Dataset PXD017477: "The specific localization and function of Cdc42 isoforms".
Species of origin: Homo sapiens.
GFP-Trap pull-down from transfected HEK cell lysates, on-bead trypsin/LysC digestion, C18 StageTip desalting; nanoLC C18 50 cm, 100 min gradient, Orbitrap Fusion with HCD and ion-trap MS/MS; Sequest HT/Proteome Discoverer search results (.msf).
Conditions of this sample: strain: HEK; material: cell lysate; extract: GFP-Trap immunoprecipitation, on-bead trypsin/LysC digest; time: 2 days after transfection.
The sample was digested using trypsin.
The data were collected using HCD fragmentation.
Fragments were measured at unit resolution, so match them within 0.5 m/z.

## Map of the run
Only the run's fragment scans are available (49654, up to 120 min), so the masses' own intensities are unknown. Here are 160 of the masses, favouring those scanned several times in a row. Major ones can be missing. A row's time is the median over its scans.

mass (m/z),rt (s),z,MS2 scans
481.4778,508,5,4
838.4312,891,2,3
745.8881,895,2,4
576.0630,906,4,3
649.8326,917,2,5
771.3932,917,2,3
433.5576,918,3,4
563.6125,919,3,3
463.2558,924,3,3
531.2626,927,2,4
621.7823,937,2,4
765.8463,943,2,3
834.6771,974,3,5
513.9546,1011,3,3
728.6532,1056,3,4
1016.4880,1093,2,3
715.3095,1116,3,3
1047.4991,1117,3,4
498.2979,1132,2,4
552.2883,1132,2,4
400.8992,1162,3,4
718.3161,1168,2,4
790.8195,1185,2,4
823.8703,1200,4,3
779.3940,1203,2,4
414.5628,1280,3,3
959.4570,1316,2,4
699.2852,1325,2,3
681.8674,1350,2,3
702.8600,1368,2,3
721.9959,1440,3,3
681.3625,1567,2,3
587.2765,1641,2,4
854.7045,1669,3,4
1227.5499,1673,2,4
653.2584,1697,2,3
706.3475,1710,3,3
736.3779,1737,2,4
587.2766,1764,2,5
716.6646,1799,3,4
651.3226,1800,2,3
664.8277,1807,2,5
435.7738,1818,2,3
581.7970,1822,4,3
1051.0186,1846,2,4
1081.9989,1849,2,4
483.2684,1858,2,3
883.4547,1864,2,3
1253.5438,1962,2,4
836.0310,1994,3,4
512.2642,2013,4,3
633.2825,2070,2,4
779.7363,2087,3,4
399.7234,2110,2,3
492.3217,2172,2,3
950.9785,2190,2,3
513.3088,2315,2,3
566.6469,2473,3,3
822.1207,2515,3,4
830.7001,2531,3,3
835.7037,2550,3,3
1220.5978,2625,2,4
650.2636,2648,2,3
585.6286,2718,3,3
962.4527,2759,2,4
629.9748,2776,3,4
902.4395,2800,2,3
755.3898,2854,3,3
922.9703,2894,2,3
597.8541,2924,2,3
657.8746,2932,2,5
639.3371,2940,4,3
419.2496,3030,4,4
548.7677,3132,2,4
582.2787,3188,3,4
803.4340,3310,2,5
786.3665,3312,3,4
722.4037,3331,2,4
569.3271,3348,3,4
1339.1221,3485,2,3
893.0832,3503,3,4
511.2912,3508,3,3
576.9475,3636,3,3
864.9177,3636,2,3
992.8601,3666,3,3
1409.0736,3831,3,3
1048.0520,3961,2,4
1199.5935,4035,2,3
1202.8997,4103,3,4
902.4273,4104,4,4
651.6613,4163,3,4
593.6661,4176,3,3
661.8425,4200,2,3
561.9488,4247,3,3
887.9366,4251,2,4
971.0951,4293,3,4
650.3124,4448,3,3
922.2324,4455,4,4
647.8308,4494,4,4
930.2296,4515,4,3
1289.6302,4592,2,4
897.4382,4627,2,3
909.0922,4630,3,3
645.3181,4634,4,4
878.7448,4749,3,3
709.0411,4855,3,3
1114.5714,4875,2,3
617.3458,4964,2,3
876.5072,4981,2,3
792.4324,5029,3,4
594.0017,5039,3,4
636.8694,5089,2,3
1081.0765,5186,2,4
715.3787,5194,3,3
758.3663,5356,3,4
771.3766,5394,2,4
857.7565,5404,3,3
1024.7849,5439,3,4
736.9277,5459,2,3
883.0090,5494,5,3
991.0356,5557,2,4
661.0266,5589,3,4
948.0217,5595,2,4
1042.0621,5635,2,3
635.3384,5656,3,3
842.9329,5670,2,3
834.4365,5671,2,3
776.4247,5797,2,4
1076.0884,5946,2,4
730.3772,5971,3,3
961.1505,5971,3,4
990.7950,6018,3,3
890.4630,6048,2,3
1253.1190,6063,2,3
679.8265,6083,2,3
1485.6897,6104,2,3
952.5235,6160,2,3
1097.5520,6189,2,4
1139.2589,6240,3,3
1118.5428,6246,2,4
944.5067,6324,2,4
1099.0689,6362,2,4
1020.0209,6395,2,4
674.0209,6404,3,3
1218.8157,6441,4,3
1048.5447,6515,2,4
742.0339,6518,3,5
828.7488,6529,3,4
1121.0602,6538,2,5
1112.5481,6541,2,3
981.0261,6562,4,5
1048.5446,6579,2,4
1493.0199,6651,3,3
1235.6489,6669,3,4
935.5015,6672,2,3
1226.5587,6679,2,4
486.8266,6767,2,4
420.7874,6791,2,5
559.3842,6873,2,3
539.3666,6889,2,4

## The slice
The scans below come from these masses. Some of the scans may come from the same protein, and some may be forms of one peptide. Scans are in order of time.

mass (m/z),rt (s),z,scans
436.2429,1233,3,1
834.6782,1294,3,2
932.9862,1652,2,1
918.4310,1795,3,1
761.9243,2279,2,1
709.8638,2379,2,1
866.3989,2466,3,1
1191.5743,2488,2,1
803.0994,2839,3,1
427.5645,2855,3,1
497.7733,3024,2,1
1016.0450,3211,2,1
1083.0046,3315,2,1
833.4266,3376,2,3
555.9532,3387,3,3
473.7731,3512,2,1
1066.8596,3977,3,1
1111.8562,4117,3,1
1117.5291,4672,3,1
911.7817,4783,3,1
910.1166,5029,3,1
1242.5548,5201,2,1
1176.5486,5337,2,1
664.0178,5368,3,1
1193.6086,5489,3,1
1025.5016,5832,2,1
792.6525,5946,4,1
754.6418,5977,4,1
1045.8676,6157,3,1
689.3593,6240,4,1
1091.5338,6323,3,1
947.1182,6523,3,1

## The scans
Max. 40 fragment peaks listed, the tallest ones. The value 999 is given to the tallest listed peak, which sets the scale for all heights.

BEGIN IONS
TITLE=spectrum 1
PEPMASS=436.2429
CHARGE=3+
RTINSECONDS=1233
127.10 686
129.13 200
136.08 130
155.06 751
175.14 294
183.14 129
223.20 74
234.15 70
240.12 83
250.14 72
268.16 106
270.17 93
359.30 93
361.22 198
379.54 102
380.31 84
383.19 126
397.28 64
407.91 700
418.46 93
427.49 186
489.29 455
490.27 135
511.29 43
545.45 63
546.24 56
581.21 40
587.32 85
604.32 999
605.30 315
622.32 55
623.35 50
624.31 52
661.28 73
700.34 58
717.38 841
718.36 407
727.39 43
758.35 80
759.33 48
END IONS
Likeliest peptide: no reliable match

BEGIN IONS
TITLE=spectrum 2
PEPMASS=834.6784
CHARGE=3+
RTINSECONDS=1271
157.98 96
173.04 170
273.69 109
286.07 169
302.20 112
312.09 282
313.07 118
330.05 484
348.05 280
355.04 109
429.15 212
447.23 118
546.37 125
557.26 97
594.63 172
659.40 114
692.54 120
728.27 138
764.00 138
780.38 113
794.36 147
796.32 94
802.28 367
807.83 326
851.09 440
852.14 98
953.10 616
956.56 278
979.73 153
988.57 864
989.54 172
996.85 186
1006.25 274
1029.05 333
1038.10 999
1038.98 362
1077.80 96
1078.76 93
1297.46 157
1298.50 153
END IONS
Likeliest peptide: unknown

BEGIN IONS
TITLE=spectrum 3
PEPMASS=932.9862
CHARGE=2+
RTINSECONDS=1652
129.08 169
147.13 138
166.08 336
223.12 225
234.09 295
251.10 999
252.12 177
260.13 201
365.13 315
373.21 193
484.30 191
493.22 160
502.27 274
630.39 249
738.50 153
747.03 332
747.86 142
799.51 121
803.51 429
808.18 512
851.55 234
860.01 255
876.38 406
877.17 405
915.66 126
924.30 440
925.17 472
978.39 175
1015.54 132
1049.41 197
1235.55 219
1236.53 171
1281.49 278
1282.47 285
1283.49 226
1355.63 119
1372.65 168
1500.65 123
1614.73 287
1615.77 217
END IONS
Likeliest peptide: IHNQNNEQAWKEILK
Match confidence: near certain, 99%
Competing matches: none
Source protein: Holocytochrome c-type synthase (HCCS, P53701)
Marked peaks:
  129.08 y(1)-H2O
  147.13 y(1)
  223.12 a(2)
  234.09 b(2)-NH3
  251.10 b(2)
  260.13 y(2)
  365.13 b(3)
  373.21 y(3)
  484.30 y(4)-H2O
  493.22 b(4)
  502.27 y(4)
  630.39 y(5)
  747.03 b(12)++
  803.51 b(13)++
  808.18 y(13)++
  860.01 b(14)++
  876.38 y(14)++
  924.30 prec-H2O++
  978.39 b(8)
  1015.54 y(8)
  1049.41 b(9)
  1235.55 b(10)
  1236.53 b(10) iso1
  1355.63 y(11)-NH3
  1372.65 y(11)
  1500.65 y(12)
  1614.73 y(13)
  1615.77 y(13) iso1

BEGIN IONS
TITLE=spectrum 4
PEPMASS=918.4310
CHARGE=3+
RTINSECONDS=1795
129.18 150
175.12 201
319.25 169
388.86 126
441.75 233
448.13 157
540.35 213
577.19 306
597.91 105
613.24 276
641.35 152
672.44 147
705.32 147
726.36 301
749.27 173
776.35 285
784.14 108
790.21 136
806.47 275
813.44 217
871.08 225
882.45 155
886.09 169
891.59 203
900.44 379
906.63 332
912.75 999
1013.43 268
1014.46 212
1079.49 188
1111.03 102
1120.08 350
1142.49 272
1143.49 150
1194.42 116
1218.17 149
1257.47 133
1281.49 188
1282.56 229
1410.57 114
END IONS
Likeliest peptide: RASQGLLSSIENSESDSSEAKEEGSR
Match confidence: near certain, 99%
Competing matches: none
Source protein: Telomere-associated protein RIF1 (RIF1, Q5UIP0)
Marked peaks:
  175.12 y(1)
  319.25 y(3)
  388.86 y(7)++
  448.13 y(4)
  540.35 y(10)++
  577.19 y(5)
  597.91 y(11)++
  613.24 b(6)
  641.35 y(12)++
  672.44 b(13)++
  705.32 y(6)
  726.36 b(7)
  749.27 y(14)++
  776.35 y(7)
  806.47 y(15)++
  813.44 b(8)
  871.08 y(16)++
  882.45 b(9)-H2O
  900.44 b(9)
  912.75 prec-H2O+++
  1013.43 b(10)
  1079.49 y(10)
  1142.49 b(11)
  1143.49 b(11) iso1
  1194.42 y(11)
  1218.17 b(23)++
  1281.49 y(12)
  1410.57 y(13)

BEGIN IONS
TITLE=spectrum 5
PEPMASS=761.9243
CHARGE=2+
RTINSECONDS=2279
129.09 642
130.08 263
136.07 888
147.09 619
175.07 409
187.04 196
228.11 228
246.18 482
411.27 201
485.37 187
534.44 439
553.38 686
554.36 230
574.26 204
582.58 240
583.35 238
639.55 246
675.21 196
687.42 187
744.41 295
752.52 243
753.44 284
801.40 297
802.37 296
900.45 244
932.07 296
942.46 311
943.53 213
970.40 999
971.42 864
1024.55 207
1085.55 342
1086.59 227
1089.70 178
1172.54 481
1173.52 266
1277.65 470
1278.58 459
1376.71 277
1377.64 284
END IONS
Likeliest peptide: SSQMPRPSVPPLVK
Match confidence: near certain, 99%
Competing matches: none
Source protein: Nucleoporin NDC1 (NDC1, Q9BTX1)
Marked peaks:
  129.09 y(1)-H2O
  147.09 y(1) or a(2)
  175.07 b(2)
  228.11 y(2)-H2O
  246.18 y(2)
  534.44 b(10)++
  553.38 y(5)
  554.36 y(5) iso1
  639.55 b(12)++
  675.21 y(12)++
  687.42 b(6)
  970.40 b(9)
  1089.70 y(10)
  1277.65 b(12)
  1278.58 b(12) iso1
  1376.71 b(13)
  1377.64 b(13) iso1

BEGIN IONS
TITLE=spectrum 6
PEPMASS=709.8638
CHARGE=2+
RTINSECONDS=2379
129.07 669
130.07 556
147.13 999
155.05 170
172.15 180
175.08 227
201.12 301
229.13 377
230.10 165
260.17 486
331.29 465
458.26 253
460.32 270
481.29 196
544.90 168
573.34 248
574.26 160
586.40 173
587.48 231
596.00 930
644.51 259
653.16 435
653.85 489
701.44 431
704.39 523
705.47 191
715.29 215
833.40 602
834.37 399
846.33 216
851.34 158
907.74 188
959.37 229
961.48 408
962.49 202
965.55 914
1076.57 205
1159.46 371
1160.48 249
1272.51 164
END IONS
Likeliest peptide: LDNDKEMLEALK
Match confidence: near certain, 99%
Competing matches: none
Source protein: Conserved oligomeric Golgi complex subunit 6 (COG6, Q9Y2V7)
Marked peaks:
  129.07 y(1)-H2O
  147.13 y(1)
  201.12 a(2)
  229.13 b(2)
  260.17 y(2)
  331.29 y(3)
  458.26 b(4)
  460.32 y(4)
  481.29 y(8)++
  544.90 b(9)++
  573.34 y(5)
  586.40 b(5)
  596.00 y(10)++
  644.51 y(11)-H2O++
  653.16 y(11)++
  704.39 y(6)
  705.47 y(6) iso1
  715.29 b(6)
  833.40 y(7)
  834.37 y(7) iso1
  846.33 b(7)
  959.37 b(8)
  961.48 y(8)
  962.49 y(8) iso1
  1076.57 y(9)
  1159.46 b(10)
  1160.48 b(10) iso1
  1272.51 b(11)

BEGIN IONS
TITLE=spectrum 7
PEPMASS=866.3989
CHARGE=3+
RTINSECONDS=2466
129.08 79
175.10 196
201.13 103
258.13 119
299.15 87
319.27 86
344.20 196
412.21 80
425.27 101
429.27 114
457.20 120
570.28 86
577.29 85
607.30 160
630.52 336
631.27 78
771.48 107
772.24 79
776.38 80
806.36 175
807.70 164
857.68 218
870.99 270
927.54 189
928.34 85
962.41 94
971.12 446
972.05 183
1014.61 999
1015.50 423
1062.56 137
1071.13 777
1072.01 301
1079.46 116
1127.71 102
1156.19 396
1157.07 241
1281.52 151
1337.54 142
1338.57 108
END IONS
Against scan 4, the neutral mass is about 156.10 Da lighter. The peaks in common include that scan's y(1), y(3), y(5), y(7), y(10), y(12), y(15)++ and y(16)++. Moved by the same mass: that scan's b(6) to 457.20 (b(5) here), b(7) to 570.28 (b(6) here).
Likeliest peptide: ASQGLLSSIENSESDSSEAKEEGSR
Match confidence: near certain, 99%
Competing matches: none
Source protein: Telomere-associated protein RIF1 (RIF1, Q5UIP0)
Marked peaks:
  175.10 y(1)
  319.27 y(3)
  344.20 b(4)
  429.27 a(5) or b(9)++
  457.20 b(5)
  570.28 b(6)
  577.29 y(5)
  776.38 y(7)
  806.36 y(15)++
  870.99 y(16)++
  927.54 y(17)++
  962.41 y(18)-NH3++ or y(18)-H2O++
  971.12 y(18)++
  1014.61 y(19)++
  1071.13 y(20)++
  1079.46 y(10)
  1127.71 y(21)++
  1156.19 y(22)++
  1281.52 y(12)

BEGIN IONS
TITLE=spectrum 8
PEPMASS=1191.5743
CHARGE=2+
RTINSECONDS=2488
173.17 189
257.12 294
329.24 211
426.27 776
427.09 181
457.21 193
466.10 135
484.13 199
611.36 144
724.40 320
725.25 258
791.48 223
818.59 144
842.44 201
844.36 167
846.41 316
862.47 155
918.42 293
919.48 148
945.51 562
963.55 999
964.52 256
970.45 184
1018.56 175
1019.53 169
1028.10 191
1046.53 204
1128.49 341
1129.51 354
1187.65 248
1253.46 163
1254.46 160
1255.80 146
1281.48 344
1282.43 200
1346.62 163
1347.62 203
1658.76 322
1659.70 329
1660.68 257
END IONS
Likeliest peptide: SLQQPGLPSQSCSVQSSGGQPPGR
Match confidence: very likely, 90%
Competing matches: none
Source protein: CREB-regulated transcription coactivator 2 (CRTC2, Q53ET0)
Marked peaks:
  173.17 a(2)
  329.24 y(3) or b(3)
  426.27 y(4)
  427.09 y(4) iso1
  457.21 b(4)
  611.36 y(6) or b(6)
  724.40 b(7)
  842.44 y(9)
  963.55 y(20)++
  970.45 y(10)
  1018.56 b(10)-H2O
  1346.62 y(14)
  1658.76 y(17)
  1659.70 y(17) iso1

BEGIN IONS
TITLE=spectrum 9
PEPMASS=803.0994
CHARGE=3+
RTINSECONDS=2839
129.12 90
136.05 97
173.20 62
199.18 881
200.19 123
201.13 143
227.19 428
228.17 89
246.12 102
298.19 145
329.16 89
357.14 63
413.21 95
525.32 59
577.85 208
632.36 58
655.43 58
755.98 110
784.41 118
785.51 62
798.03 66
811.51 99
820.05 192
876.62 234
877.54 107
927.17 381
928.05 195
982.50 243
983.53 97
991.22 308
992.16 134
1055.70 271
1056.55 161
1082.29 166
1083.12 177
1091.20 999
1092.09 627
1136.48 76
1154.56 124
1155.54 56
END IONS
Likeliest peptide: LIAEQTLQENLIEKGSNLHEK
Match confidence: near certain, 99%
Competing matches: none
Source protein: Telomere-associated protein RIF1 (RIF1, Q5UIP0)
Marked peaks:
  129.12 y(1)-H2O
  199.18 a(2)
  227.19 b(2)
  298.19 b(3)
  413.21 y(3)
  577.85 y(10)++
  755.98 y(13)++
  784.41 y(7)
  785.51 y(7) iso1
  820.05 y(14)++
  876.62 y(15)++
  927.17 y(16)++
  982.50 y(17)-NH3++ or y(17)-H2O++
  991.22 y(17)++
  1055.70 y(18)++
  1082.29 y(19)-H2O++
  1091.20 y(19)++
  1136.48 y(10)-H2O
  1154.56 y(10)
  1155.54 y(10) iso1

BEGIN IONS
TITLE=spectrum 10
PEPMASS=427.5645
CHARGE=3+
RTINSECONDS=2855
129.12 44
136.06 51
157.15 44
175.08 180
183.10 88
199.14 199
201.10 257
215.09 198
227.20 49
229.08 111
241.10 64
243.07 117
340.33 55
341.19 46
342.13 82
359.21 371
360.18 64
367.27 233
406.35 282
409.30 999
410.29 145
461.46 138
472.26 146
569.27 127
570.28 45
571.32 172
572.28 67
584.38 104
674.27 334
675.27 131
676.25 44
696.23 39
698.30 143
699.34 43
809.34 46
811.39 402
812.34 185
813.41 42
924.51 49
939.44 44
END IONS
Likeliest peptide: LDLQHCVLPSR
Match confidence: very likely, 90%
Competing matches: none
Source protein: Fanconi anemia group D2 protein (FANCD2, Q9BXW9)
Marked peaks:
  157.15 y(1)-H2O
  175.08 y(1)
  201.10 a(2)
  229.08 b(2)
  342.13 b(3)
  359.21 y(3)
  360.18 y(3) iso1
  406.35 y(7)++
  472.26 y(4)
  571.32 y(5)
  572.28 y(5) iso1
  584.38 y(10)++
  674.27 y(6)
  675.27 y(6) iso1
  809.34 b(7)
  811.39 y(7)
  812.34 y(7) iso1
  939.44 y(8)

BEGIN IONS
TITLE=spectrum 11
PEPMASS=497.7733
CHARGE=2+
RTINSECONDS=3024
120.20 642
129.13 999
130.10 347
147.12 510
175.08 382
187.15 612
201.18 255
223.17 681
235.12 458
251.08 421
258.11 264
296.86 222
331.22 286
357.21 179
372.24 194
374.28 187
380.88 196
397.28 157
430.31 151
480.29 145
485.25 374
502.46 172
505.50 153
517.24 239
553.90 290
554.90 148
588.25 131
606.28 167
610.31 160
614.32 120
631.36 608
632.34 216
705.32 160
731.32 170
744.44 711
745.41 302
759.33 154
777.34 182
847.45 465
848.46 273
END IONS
Likeliest peptide: FCINSVALK
Match confidence: very likely, 90%
Competing matches: none
Source protein: Methionine-R-sulfoxide reductase B2, mitochondrial (MSRB2, Q9Y3D2)
Marked peaks:
  129.13 y(1)-H2O
  147.12 y(1)
  223.17 a(2)
  251.08 b(2)
  331.22 y(3)
  430.31 y(4)
  517.24 y(5)
  614.32 y(6)-NH3
  631.36 y(6)
  632.34 y(6) iso1
  744.44 y(7)
  745.41 y(7) iso1
  847.45 y(8)
  848.46 b(8)

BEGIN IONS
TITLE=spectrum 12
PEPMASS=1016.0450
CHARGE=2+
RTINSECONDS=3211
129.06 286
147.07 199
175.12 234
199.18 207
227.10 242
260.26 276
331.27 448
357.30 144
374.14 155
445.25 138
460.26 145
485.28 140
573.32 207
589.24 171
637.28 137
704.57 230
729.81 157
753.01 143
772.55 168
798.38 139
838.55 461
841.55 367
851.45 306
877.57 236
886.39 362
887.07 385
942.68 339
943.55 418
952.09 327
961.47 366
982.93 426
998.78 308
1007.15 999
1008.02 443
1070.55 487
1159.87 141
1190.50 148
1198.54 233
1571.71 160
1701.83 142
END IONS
Compared with scan 6, the neutral mass is about 612.36 Da heavier. Recurring here: scan 6's y(1), y(2), y(3), y(4), y(5), y(6) and y(8). Moved by the same mass: that scan's b(2) to 841.55 (b(7) here), b(4) to 1070.55 (b(9) here), b(5) to 1198.54 (b(10) here), b(8) to 1571.71 (b(13) here).
Likeliest peptide: ILETRLDNDKEMLEALK
Match confidence: near certain, 99%
Competing matches: none
Source protein: Conserved oligomeric Golgi complex subunit 6 (COG6, Q9Y2V7)
Marked peaks:
  129.06 y(1)-H2O
  147.07 y(1)
  199.18 a(2)
  227.10 b(2)
  260.26 y(2)
  331.27 y(3)
  460.26 y(4)
  573.32 y(5)
  704.57 y(6)
  729.81 b(12)++
  838.55 y(14)++
  841.55 b(7)
  886.39 b(15)++
  961.47 y(8)
  1007.15 prec-H2O++
  1070.55 b(9)
  1190.50 y(10)
  1198.54 b(10)
  1571.71 b(13)

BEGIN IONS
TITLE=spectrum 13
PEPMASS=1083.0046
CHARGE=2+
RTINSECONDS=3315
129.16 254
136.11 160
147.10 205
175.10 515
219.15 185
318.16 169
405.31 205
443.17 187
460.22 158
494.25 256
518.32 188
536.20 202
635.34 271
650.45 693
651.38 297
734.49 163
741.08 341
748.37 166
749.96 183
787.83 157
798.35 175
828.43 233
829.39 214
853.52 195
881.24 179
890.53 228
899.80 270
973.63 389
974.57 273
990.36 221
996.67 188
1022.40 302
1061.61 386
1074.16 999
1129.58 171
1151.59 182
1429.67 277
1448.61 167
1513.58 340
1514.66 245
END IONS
Likeliest peptide: AFVSMVYSEEGAEDRTFAR
Match confidence: near certain, 99%
Competing matches: none
Source protein: Structural maintenance of chromosomes protein 1A (SMC1A, Q14683)
Marked peaks:
  136.11 immonium Y
  175.10 y(1)
  219.15 b(2)
  318.16 b(3)
  405.31 b(4)
  494.25 y(4)
  518.32 b(5)-H2O
  536.20 b(5)
  635.34 b(6)
  650.45 y(5)
  651.38 y(5) iso1
  748.37 y(6)-NH3
  798.35 b(7)
  1022.40 y(9)
  1074.16 prec-H2O++
  1151.59 y(10)

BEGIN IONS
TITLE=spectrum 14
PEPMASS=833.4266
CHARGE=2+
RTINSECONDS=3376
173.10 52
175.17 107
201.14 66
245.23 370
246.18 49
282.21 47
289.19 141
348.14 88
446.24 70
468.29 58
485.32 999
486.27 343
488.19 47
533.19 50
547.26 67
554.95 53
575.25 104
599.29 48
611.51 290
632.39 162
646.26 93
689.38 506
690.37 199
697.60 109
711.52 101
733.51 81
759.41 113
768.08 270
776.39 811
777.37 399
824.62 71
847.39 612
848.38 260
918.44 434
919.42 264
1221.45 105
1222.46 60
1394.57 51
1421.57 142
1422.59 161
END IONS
Likeliest peptide: ISRQQYQNALMASR
Match confidence: very likely, 90%
Competing matches: none
Source protein: Metal transporter CNNM2 (CNNM2, Q9H8M5)
Marked peaks:
  173.10 a(2)
  175.17 y(1)
  201.14 b(2)
  245.23 y(2)-NH3
  446.24 y(4)-H2O
  468.29 b(4)-NH3
  485.32 b(4)
  486.27 b(4) iso1
  646.26 y(11)-H2O++
  733.51 y(12)++
  759.41 b(6)-NH3
  768.08 y(13)-H2O++
  776.39 b(6)
  777.37 b(6) iso1
  824.62 prec-H2O++

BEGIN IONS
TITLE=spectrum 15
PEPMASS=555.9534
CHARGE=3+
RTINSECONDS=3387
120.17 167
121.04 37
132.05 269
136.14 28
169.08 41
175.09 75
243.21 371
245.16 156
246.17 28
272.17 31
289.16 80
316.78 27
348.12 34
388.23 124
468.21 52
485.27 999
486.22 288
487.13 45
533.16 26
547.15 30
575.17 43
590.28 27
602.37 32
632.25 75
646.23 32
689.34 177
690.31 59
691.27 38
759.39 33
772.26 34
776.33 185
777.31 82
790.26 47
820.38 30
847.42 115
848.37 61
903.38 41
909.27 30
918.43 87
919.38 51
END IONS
Same neutral mass as scan 14, at another charge and at about the same time. Shared peaks include that scan's b(4), b(6) and y(1).
Likeliest peptide: ISRQQYQNALMASR
Match confidence: likely, 70%
Competing matches: none
Source protein: Metal transporter CNNM2 (CNNM2, Q9H8M5), if the peptide is right
Marked peaks:
  132.05 y(2)++
  136.14 immonium Y
  175.09 y(1)
  243.21 b(4)++
  245.16 y(2)-NH3
  289.16 y(5)++
  468.21 b(4)-NH3
  485.27 b(4)
  486.22 b(4) iso1
  759.39 b(6)-NH3
  776.33 b(6)
  777.31 b(6) iso1

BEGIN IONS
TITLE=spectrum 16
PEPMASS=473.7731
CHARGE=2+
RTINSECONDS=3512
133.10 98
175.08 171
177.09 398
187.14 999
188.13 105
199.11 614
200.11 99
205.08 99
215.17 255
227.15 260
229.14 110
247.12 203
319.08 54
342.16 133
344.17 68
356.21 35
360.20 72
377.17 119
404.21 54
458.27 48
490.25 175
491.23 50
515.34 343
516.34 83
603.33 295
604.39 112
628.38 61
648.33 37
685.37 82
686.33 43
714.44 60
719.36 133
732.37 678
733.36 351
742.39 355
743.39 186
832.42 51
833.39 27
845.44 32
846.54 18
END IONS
Likeliest peptide: TLELLVCR
Match confidence: very likely, 90%
Competing matches: none
Source protein: Fanconi anemia group D2 protein (FANCD2, Q9BXW9)
Marked peaks:
  175.08 y(1)
  187.14 a(2)
  215.17 b(2)
  344.17 b(3)
  360.20 y(3)-NH3
  377.17 y(3)
  490.25 y(4)
  491.23 y(4) iso1
  603.33 y(5)
  604.39 y(5) iso1
  714.44 y(6)-H2O
  732.37 y(6)
  733.36 y(6) iso1
  845.44 y(7)
  846.54 y(7) iso1

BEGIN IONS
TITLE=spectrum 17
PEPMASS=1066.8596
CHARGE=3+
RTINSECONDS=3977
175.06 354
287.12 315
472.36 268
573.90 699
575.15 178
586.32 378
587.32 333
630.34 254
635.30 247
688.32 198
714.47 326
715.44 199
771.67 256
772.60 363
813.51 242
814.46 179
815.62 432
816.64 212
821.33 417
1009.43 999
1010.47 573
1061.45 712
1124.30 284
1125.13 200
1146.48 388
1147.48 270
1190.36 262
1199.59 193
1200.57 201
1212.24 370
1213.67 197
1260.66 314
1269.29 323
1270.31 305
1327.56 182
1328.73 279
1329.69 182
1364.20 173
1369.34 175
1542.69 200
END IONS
Likeliest peptide: SGSTESLNPRPQTTISPADLHGMWYPTVR
Match confidence: near certain, 99%
Competing matches: none
Source protein: Conserved oligomeric Golgi complex subunit 3 (COG3, Q96JB2)
Marked peaks:
  175.06 y(1)
  472.36 y(4)
  573.90 y(9)++
  630.34 y(10)++
  635.30 y(5)
  688.32 y(11)++
  815.62 y(14)++
  821.33 y(6)
  1009.43 y(8)
  1010.47 y(8) iso1
  1124.30 b(22)++
  1146.48 y(9)
  1147.48 y(9) iso1
  1212.24 y(21)++
  1269.29 y(22)++
  1327.56 a(13)
  1364.20 b(25)++
  1369.34 y(24)++
  1542.69 y(13)

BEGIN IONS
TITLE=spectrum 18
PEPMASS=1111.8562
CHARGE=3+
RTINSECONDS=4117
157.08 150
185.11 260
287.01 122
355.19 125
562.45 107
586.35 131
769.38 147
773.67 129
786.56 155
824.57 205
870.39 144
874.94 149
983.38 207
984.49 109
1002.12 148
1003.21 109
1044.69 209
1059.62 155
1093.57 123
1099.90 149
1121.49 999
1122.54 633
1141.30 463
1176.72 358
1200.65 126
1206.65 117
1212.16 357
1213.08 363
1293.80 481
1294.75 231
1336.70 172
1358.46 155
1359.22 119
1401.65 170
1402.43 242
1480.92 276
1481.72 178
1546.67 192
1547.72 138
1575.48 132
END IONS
Likeliest peptide: LASTGTSEYAAYDQNITPLHTDFSGSSTERI with an M+1 precursor
Match confidence: very likely, 90%
Competing matches: none
Source protein: Integrator complex subunit 14 (INTS14, Q96SY0)
Marked peaks:
  157.08 a(2)
  185.11 b(2)
  355.19 b(4)-H2O
  824.57 y(15)++
  983.38 y(9)
  984.49 y(9) iso1
  1002.12 y(18)++
  1059.62 y(19)++
  1141.30 y(20)++
  1176.72 y(21)++
  1212.16 y(22)++
  1293.80 y(23)++
  1336.70 y(12)
  1358.46 y(24)++
  1401.65 y(25)++
  1480.92 y(27)++
  1546.67 y(14)
  1547.72 y(14) iso1

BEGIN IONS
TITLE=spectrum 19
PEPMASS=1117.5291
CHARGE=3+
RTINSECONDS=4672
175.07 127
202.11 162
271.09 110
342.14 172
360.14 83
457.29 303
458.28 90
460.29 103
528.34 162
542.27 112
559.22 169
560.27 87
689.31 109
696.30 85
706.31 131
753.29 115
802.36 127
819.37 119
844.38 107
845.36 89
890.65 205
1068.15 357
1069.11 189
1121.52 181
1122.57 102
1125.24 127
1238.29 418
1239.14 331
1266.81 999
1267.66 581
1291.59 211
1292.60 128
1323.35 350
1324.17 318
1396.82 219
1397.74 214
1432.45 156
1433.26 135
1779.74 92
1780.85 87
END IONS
Likeliest peptide: NSSAQAFLGPENPEEPYLDGINYNCVAPGKR
Match confidence: very likely, 90%
Competing matches: none
Source protein: Structural maintenance of chromosomes protein 1A (SMC1A, Q14683)
Marked peaks:
  175.07 y(1)
  202.11 b(2)
  271.09 b(3)-H2O
  342.14 b(4)-H2O
  360.14 b(4) or y(3)
  457.29 y(4)
  458.28 y(4) iso1
  460.29 a(5)
  528.34 y(5)
  542.27 b(6)-NH3
  559.22 b(6)
  689.31 b(7)-NH3
  706.31 b(7)
  802.36 b(8)-NH3
  819.37 b(8)
  844.38 y(8)
  890.65 y(16)++
  1068.15 y(19)++
  1121.52 y(10)
  1122.57 y(10) iso1
  1125.24 y(20)++
  1238.29 y(22)++
  1266.81 y(23)++
  1291.59 y(12)
  1292.60 y(12) iso1
  1323.35 y(24)++
  1396.82 y(25)++
  1432.45 y(26)++
  1779.74 y(16)
  1780.85 y(16) iso1

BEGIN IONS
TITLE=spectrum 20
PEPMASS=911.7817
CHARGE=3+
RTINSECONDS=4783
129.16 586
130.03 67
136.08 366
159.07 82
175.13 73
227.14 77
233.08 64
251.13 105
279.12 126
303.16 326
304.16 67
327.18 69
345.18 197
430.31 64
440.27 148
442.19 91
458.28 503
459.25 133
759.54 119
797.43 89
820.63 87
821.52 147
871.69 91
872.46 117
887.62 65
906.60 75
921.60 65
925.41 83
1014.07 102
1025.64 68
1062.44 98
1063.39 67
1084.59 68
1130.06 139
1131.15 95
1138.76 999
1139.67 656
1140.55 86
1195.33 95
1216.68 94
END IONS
Likeliest peptide: SEKIPEYQQLLNDIHQCYLDQR
Match confidence: very likely, 90%
Competing matches: none
Source protein: Conserved oligomeric Golgi complex subunit 3 (COG3, Q96JB2)
Marked peaks:
  136.08 immonium Y
  175.13 y(1)
  303.16 y(2)
  327.18 b(3)-H2O
  345.18 b(3)
  430.31 a(4)
  440.27 b(4)-H2O
  458.28 b(4)
  459.25 b(4) iso1
  759.54 y(12)++
  797.43 y(6)
  925.41 y(7)
  1025.64 y(16)++
  1062.44 y(8)
  1063.39 y(8) iso1
  1138.76 y(18)++
  1195.33 y(19)++
  1216.68 b(10)

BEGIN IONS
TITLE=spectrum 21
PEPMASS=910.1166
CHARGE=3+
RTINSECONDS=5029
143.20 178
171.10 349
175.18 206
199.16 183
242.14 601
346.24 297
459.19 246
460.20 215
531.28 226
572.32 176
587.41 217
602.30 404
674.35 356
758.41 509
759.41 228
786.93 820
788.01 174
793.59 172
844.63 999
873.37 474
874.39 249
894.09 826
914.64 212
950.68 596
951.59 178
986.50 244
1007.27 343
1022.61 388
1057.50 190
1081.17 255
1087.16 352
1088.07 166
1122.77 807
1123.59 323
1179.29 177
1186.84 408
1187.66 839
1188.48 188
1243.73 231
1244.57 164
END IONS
Likeliest peptide: GLALEAESELERQDEALDGVAAAVDR with an M+1 precursor
Match confidence: toss-up, 55%
Competing matches: GLALEAESELERQ[Deamidated]DEALDGVAAAVDR, long shot, 15%
Deamidation and a 13C precursor both add about 1 Da.
Source protein: Synaptosomal-associated protein 47 (SNAP47, Q5SQN1), if the peptide is right
Marked peaks under the best match:
  143.20 a(2)
  171.10 b(2)
  175.18 y(1)
  242.14 b(3)
  460.20 y(4)
  531.28 y(5)
  602.30 y(6)
  758.41 y(8)
  759.41 y(8) iso1
  793.59 y(15)++
  873.37 y(9)
  874.39 y(9) iso1
  914.64 y(17)++
  986.50 y(10)
  1022.61 y(19)++
  1057.50 y(11)
  1087.16 y(20)++
  1122.77 y(21)++
  1186.84 y(22)++ or y(12)
  1243.73 y(23)++

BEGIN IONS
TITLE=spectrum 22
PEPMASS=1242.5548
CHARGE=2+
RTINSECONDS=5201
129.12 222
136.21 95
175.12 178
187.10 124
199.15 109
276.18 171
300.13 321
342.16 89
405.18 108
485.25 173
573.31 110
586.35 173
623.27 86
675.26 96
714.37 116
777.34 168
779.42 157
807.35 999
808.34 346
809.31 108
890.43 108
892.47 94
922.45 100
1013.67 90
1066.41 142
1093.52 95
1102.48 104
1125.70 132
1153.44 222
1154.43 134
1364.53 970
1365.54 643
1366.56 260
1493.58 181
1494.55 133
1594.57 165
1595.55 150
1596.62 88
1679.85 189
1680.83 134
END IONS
Likeliest peptide: GELLGCFGLTEPNSGSDPSSMETR
Match confidence: very likely, 90%
Competing matches: none
Source protein: Glutaryl-CoA dehydrogenase, mitochondrial (GCDH, Q92947)
Marked peaks:
  175.12 y(1)
  187.10 b(2)
  276.18 y(2)
  300.13 b(3)
  405.18 y(3)
  573.31 b(6)
  623.27 y(5)
  777.34 b(8)
  807.35 y(7)
  808.34 y(7) iso1
  890.43 b(9)
  922.45 y(8)
  1066.41 y(10)
  1102.48 b(11)-H2O
  1153.44 y(11)
  1154.43 y(11) iso1
  1364.53 y(13)
  1365.54 y(13) iso1
  1493.58 y(14)
  1494.55 y(14) iso1
  1594.57 y(15)
  1595.55 y(15) iso1

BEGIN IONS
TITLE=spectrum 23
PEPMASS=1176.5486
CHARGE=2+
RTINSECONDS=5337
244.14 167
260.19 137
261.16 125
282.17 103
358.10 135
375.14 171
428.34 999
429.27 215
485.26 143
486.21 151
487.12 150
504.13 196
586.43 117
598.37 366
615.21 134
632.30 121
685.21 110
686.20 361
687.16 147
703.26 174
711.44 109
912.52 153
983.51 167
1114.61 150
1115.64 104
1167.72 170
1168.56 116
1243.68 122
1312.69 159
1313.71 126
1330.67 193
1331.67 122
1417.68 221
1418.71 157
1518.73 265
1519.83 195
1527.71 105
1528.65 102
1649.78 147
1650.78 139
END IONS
Likeliest peptide: QDMEQAMTSSEMANSLGLPALK
Match confidence: near certain, 99%
Competing matches: none
Source protein: ADP-ribosylation factor-like protein 1 (ARL1, P40616)
Marked peaks:
  244.14 b(2)
  260.19 y(2)
  358.10 b(3)-NH3
  375.14 b(3)
  428.34 y(4)
  429.27 y(4) iso1
  486.21 b(4)-H2O
  504.13 b(4)
  598.37 y(6)
  615.21 b(5)-NH3
  632.30 b(5)
  685.21 b(6)-H2O
  686.20 b(6)-NH3
  687.16 b(6)-NH3 iso1
  703.26 b(6)
  711.44 y(7)
  912.52 y(9)
  983.51 y(10)
  1114.61 y(11)
  1115.64 y(11) iso1
  1167.72 prec-H2O++
  1243.68 y(12)
  1312.69 y(13)-H2O
  1313.71 y(13)-H2O iso1
  1330.67 y(13)
  1331.67 y(13) iso1
  1417.68 y(14)
  1418.71 y(14) iso1
  1518.73 y(15)
  1519.83 y(15) iso1
  1649.78 y(16)
  1650.78 y(16) iso1

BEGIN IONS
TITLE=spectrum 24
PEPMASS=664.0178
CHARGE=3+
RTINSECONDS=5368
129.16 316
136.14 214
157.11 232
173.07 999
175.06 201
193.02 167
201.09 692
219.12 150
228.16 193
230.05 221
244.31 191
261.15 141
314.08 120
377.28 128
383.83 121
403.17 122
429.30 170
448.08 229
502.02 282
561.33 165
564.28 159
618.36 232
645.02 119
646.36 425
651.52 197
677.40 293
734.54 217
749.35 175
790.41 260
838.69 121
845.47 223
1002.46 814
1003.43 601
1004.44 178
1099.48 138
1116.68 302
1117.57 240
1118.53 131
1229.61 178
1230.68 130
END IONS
Likeliest peptide: SLIDNFALNPDILCSAKR
Match confidence: very likely, 90%
Competing matches: none
Source protein: Telomere-associated protein RIF1 (RIF1, Q5UIP0)
Marked peaks:
  157.11 y(1)-H2O
  173.07 a(2)
  175.06 y(1)
  201.09 b(2)
  314.08 b(3)
  429.30 b(4)
  502.02 y(9)++
  564.28 y(5)
  677.40 y(6)
  790.41 y(7)
  838.69 y(15)++
  1002.46 y(9)
  1003.43 y(9) iso1
  1099.48 y(10)-NH3
  1116.68 y(10)
  1117.57 y(10) iso1
  1229.61 y(11)
  1230.68 y(11) iso1

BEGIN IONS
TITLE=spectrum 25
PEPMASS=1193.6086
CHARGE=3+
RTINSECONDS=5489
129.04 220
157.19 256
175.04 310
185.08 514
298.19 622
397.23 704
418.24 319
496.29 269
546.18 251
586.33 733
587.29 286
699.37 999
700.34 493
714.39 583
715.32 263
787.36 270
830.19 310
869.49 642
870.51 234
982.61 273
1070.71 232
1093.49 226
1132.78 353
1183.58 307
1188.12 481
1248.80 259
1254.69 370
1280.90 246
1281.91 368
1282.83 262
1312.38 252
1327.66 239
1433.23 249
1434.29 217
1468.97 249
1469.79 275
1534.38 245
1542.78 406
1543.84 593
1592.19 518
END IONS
Likeliest peptide: AILVVFANKQDMEQAMTSSEMANSLGLPALKDR
Match confidence: very likely, 90%
Competing matches: none
Source protein: ADP-ribosylation factor-like protein 1 (ARL1, P40616)
Marked peaks:
  157.19 a(2)
  175.04 y(1)
  185.08 b(2)
  298.19 b(3)
  397.23 b(4)
  418.24 y(3)
  496.29 b(5)
  699.37 y(6)
  700.34 y(6) iso1
  714.39 b(7)
  715.32 b(7) iso1
  830.19 b(15)++
  869.49 y(8)
  870.51 y(8) iso1
  982.61 y(9)
  1183.58 y(11)
  1254.69 y(12)
  1312.38 y(24)++
  1433.23 y(26)++
  1468.97 y(27)++
  1592.19 y(29)++

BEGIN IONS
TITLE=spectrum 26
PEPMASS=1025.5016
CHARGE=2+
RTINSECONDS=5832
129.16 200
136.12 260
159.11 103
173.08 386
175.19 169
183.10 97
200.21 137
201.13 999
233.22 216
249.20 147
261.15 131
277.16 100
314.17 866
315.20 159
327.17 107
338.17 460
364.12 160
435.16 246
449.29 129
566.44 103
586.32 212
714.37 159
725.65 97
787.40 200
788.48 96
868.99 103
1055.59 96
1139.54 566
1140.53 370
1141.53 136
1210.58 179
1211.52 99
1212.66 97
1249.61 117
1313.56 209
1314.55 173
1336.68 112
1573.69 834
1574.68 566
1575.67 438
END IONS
Likeliest peptide: TVLYPYCAPYALELDYR
Match confidence: very likely, 90%
Competing matches: none
Source protein: 2',5'-phosphodiesterase 12 (PDE12, Q6L8Q7)
Marked peaks:
  136.12 immonium Y
  173.08 a(2)
  175.19 y(1)
  183.10 b(2)-H2O
  201.13 b(2)
  314.17 b(3)
  338.17 y(2)
  435.16 y(3)-H2O
  449.29 a(4)
  566.44 y(4)
  787.40 y(13)++
  868.99 y(14)++
  1139.54 y(9)
  1140.53 y(9) iso1
  1210.58 y(10)
  1211.52 y(10) iso1
  1313.56 y(11)
  1314.55 y(11) iso1
  1573.69 y(13)
  1574.68 y(13) iso1

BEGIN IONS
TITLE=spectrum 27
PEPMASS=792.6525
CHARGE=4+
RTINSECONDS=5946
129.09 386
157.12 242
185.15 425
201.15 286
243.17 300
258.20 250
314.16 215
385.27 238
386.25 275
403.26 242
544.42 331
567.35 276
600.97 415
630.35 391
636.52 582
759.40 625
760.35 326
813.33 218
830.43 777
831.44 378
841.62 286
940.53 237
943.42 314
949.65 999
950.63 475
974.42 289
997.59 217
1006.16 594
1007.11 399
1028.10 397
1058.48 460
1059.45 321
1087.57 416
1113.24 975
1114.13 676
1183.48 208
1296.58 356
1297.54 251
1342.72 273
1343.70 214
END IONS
Likeliest peptide: TGTLHEACEQLLKEQSELVDLAENIQQK
Match confidence: very likely, 90%
Competing matches: none
Source protein: Conserved oligomeric Golgi complex subunit 3 (COG3, Q96JB2)
Marked peaks:
  129.09 y(1)-H2O
  258.20 y(2)-NH3
  385.27 y(3)-H2O
  386.25 y(3)-NH3
  403.26 y(3)
  630.35 y(5)
  759.40 y(6)
  760.35 y(6) iso1
  813.33 b(8)
  830.43 y(7)
  831.44 y(7) iso1
  841.62 b(15)++
  940.53 b(17)-H2O++
  943.42 y(8)
  949.65 b(17)++
  1006.16 b(18)++
  1058.48 y(9)
  1059.45 y(9) iso1
  1113.24 b(20)++
  1183.48 b(11)
  1296.58 b(12)
  1297.54 b(12) iso1

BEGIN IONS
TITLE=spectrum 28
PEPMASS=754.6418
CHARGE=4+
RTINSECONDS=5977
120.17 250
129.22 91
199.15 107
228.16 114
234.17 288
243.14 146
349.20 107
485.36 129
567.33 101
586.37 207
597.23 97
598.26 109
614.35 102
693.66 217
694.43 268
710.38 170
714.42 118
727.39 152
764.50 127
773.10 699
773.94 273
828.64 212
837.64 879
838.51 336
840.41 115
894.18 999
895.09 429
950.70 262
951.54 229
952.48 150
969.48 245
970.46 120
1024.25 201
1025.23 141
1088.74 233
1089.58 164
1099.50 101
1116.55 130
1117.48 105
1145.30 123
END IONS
Likeliest peptide: LNSNNALIEFLLEGTPEIREHYLDSK
Match confidence: very likely, 90%
Competing matches: none
Source protein: Conserved oligomeric Golgi complex subunit 3 (COG3, Q96JB2)
Marked peaks:
  120.17 immonium F
  228.16 b(2)
  234.17 y(2)
  349.20 y(3)
  586.37 a(6)
  597.23 b(6)-NH3
  614.35 b(6)
  710.38 b(7)-NH3
  727.39 b(7)
  773.10 y(13)++
  828.64 y(14)-H2O++
  837.64 y(14)++
  840.41 b(8)
  894.18 y(15)++
  950.70 y(16)++
  969.48 b(9)
  970.46 b(9) iso1
  1024.25 y(17)++
  1088.74 y(18)++
  1099.50 b(10)-NH3
  1116.55 b(10)
  1117.48 b(10) iso1
  1145.30 y(19)++

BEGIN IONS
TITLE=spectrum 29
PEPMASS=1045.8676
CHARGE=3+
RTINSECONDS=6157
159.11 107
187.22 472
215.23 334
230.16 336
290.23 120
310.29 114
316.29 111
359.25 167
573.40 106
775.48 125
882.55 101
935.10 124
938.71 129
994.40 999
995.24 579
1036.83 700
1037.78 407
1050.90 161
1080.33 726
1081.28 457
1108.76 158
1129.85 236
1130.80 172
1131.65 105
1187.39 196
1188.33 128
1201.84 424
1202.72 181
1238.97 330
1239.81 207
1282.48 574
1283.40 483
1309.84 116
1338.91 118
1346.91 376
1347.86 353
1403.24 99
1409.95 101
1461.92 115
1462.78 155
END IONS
Likeliest peptide: TLTQESCDVSPVLTQAMEALQDRPVLYK
Match confidence: very likely, 90%
Competing matches: none
Source protein: Conserved oligomeric Golgi complex subunit 6 (COG6, Q9Y2V7)
Marked peaks:
  187.22 a(2)
  215.23 b(2)
  310.29 y(2)
  316.29 b(3)
  573.40 b(5)
  775.48 y(6)
  938.71 y(16)++
  1036.83 y(18)++
  1080.33 y(19)++
  1129.85 y(20)++
  1187.39 y(21)++
  1238.97 y(22)++
  1282.48 y(23)++
  1346.91 y(24)++
  1462.78 y(12)

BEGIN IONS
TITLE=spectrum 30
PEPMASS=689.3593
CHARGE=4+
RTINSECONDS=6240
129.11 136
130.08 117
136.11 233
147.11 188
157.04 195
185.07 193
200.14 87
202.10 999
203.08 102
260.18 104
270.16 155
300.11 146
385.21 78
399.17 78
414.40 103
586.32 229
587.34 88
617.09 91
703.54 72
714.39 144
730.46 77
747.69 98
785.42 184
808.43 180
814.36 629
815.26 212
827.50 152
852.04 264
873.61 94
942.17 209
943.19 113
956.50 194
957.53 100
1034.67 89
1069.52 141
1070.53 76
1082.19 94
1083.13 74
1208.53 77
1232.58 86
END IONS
Likeliest peptide: SNISNDQLHALLCIYLEHTESILK
Match confidence: very likely, 90%
Competing matches: none
Source protein: Fanconi anemia group D2 protein (FANCD2, Q9BXW9)
Marked peaks:
  129.11 y(1)-H2O
  136.11 immonium Y
  147.11 y(1)
  185.07 b(2)-NH3
  202.10 b(2)
  260.18 y(2)
  385.21 b(4)-NH3
  414.40 y(7)++
  617.09 y(10)++
  785.42 y(20)+++
  814.36 y(21)+++
  827.50 y(7)
  852.04 y(22)+++
  873.61 y(15)++
  942.17 y(16)++
  956.50 y(8)
  957.53 y(8) iso1
  1069.52 y(9)
  1070.53 y(9) iso1
  1232.58 y(10)

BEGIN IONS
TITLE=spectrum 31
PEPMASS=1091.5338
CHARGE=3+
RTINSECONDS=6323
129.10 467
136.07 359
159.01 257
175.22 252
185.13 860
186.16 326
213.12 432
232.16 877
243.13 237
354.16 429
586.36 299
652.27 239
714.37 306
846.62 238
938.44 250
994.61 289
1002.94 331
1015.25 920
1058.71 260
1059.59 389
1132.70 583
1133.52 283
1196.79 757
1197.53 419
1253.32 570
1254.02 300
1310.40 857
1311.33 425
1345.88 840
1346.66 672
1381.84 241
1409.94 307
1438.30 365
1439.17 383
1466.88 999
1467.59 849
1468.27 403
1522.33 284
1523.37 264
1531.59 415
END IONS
Likeliest peptide: LVQGGGAANLQFIQALLDSEEENDRAWDGR
Match confidence: near certain, 99%
Competing matches: none
Source protein: DDB1- and CUL4-associated factor 11 (DCAF11, Q8TEB1)
Marked peaks:
  159.01 immonium W
  175.22 y(1)
  185.13 a(2)
  213.12 b(2)
  232.16 y(2)
  586.36 y(5)-H2O
  846.62 y(14)++
  938.44 y(16)++
  1002.94 y(17)++
  1058.71 y(18)++
  1132.70 y(19)++
  1196.79 y(20)++
  1253.32 y(21)++
  1310.40 y(22)++
  1345.88 y(23)++
  1409.94 y(25)++
  1438.30 y(26)++
  1466.88 y(27)++

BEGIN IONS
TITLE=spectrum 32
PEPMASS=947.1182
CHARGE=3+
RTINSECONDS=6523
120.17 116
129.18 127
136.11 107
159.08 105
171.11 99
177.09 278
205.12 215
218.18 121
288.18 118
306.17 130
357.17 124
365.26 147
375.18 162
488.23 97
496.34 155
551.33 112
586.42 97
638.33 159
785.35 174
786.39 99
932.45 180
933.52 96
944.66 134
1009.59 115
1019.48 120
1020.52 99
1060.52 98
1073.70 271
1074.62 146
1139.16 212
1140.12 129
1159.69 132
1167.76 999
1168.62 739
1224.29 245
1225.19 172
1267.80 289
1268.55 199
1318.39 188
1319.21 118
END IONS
Likeliest peptide: GFTSLGMEEERIETAQQFFSWFAK
Match confidence: near certain, 99%
Competing matches: none
Source protein: Conserved oligomeric Golgi complex subunit 3 (COG3, Q96JB2)
Marked peaks:
  120.17 immonium F
  129.18 y(1)-H2O
  159.08 immonium W
  177.09 a(2)
  205.12 b(2)
  218.18 y(2)
  288.18 b(3)-H2O
  306.17 b(3)
  365.26 y(3)
  375.18 b(4)-H2O
  488.23 b(5)-H2O
  551.33 y(4)
  638.33 y(5)
  785.35 y(6)
  786.39 y(6) iso1
  932.45 y(7)
  933.52 y(7) iso1
  944.66 y(15)++
  1060.52 y(8)
  1073.70 y(17)++
  1139.16 y(18)++
  1167.76 y(19)++
  1224.29 y(20)++
  1267.80 y(21)++
  1318.39 y(22)++

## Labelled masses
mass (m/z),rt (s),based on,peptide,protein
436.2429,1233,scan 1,no label,-
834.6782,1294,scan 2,no label,-
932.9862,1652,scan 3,IHNQNNEQAWKEILK,HCCS
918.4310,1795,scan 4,RASQGLLSSIENSESDSSEAKEEGSR,RIF1
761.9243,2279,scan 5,SSQMPRPSVPPLVK,NDC1
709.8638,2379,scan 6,LDNDKEMLEALK,COG6
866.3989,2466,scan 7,ASQGLLSSIENSESDSSEAKEEGSR,RIF1
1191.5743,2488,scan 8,SLQQPGLPSQSCSVQSSGGQPPGR,CRTC2
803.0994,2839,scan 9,LIAEQTLQENLIEKGSNLHEK,RIF1
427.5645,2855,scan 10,LDLQHCVLPSR,FANCD2
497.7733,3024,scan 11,FCINSVALK,MSRB2
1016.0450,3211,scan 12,ILETRLDNDKEMLEALK,COG6
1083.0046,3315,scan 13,AFVSMVYSEEGAEDRTFAR,SMC1A
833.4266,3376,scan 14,ISRQQYQNALMASR,CNNM2
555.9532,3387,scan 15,ISRQQYQNALMASR (uncertain),"CNNM2, if the peptide is right"
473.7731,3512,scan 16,TLELLVCR,FANCD2
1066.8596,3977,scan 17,SGSTESLNPRPQTTISPADLHGMWYPTVR,COG3
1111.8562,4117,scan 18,LASTGTSEYAAYDQNITPLHTDFSGSSTERI with an M+1 precursor,INTS14
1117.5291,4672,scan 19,NSSAQAFLGPENPEEPYLDGINYNCVAPGKR,SMC1A
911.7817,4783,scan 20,SEKIPEYQQLLNDIHQCYLDQR,COG3
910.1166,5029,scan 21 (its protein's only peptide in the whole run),GLALEAESELERQDEALDGVAAAVDR with an M+1 precursor (uncertain),"SNAP47, if the peptide is right (rests on one peptide)"
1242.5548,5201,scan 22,GELLGCFGLTEPNSGSDPSSMETR,GCDH
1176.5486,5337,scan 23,QDMEQAMTSSEMANSLGLPALK,ARL1
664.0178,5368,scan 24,SLIDNFALNPDILCSAKR,RIF1
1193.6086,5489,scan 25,AILVVFANKQDMEQAMTSSEMANSLGLPALKDR,ARL1
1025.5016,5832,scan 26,TVLYPYCAPYALELDYR,PDE12
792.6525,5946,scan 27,TGTLHEACEQLLKEQSELVDLAENIQQK,COG3
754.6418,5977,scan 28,LNSNNALIEFLLEGTPEIREHYLDSK,COG3
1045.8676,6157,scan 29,TLTQESCDVSPVLTQAMEALQDRPVLYK,COG6
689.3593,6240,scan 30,SNISNDQLHALLCIYLEHTESILK,FANCD2
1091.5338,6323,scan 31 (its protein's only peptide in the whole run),LVQGGGAANLQFIQALLDSEEENDRAWDGR,DCAF11 (rests on one peptide)
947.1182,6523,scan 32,GFTSLGMEEERIETAQQFFSWFAK,COG3

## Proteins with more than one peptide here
- Scans 4, 7, 9 and 24: 4 peptides of Telomere-associated protein RIF1 (RIF1, Q5UIP0). These scans cover residues 299-316, 1468-1488 and 1540-1565 of its 2472 residues.
- Scans 6, 12 and 29: 3 peptides of Conserved oligomeric Golgi complex subunit 6 (COG6, Q9Y2V7). These scans cover residues 42-58 and 236-263 of its 657 residues.
- Scans 10, 16 and 30: 3 peptides of Fanconi anemia group D2 protein (FANCD2, Q9BXW9). These scans cover residues 305-315, 1175-1198 and 1363-1370 of its 1451 residues.
- Scans 13 and 19: 2 peptides of Structural maintenance of chromosomes protein 1A (SMC1A, Q14683). These scans cover residues 78-96 and 1091-1121 of its 1233 residues.
- Scans 17, 20, 27, 28 and 32: 5 peptides of Conserved oligomeric Golgi complex subunit 3 (COG3, Q96JB2). These scans cover residues 91-114, 169-196, 318-339, 531-559 and 661-686 of its 828 residues.
- Scans 23 and 25: 2 peptides of ADP-ribosylation factor-like protein 1 (ARL1, P40616). These scans cover residues 119-151 of its 181 residues.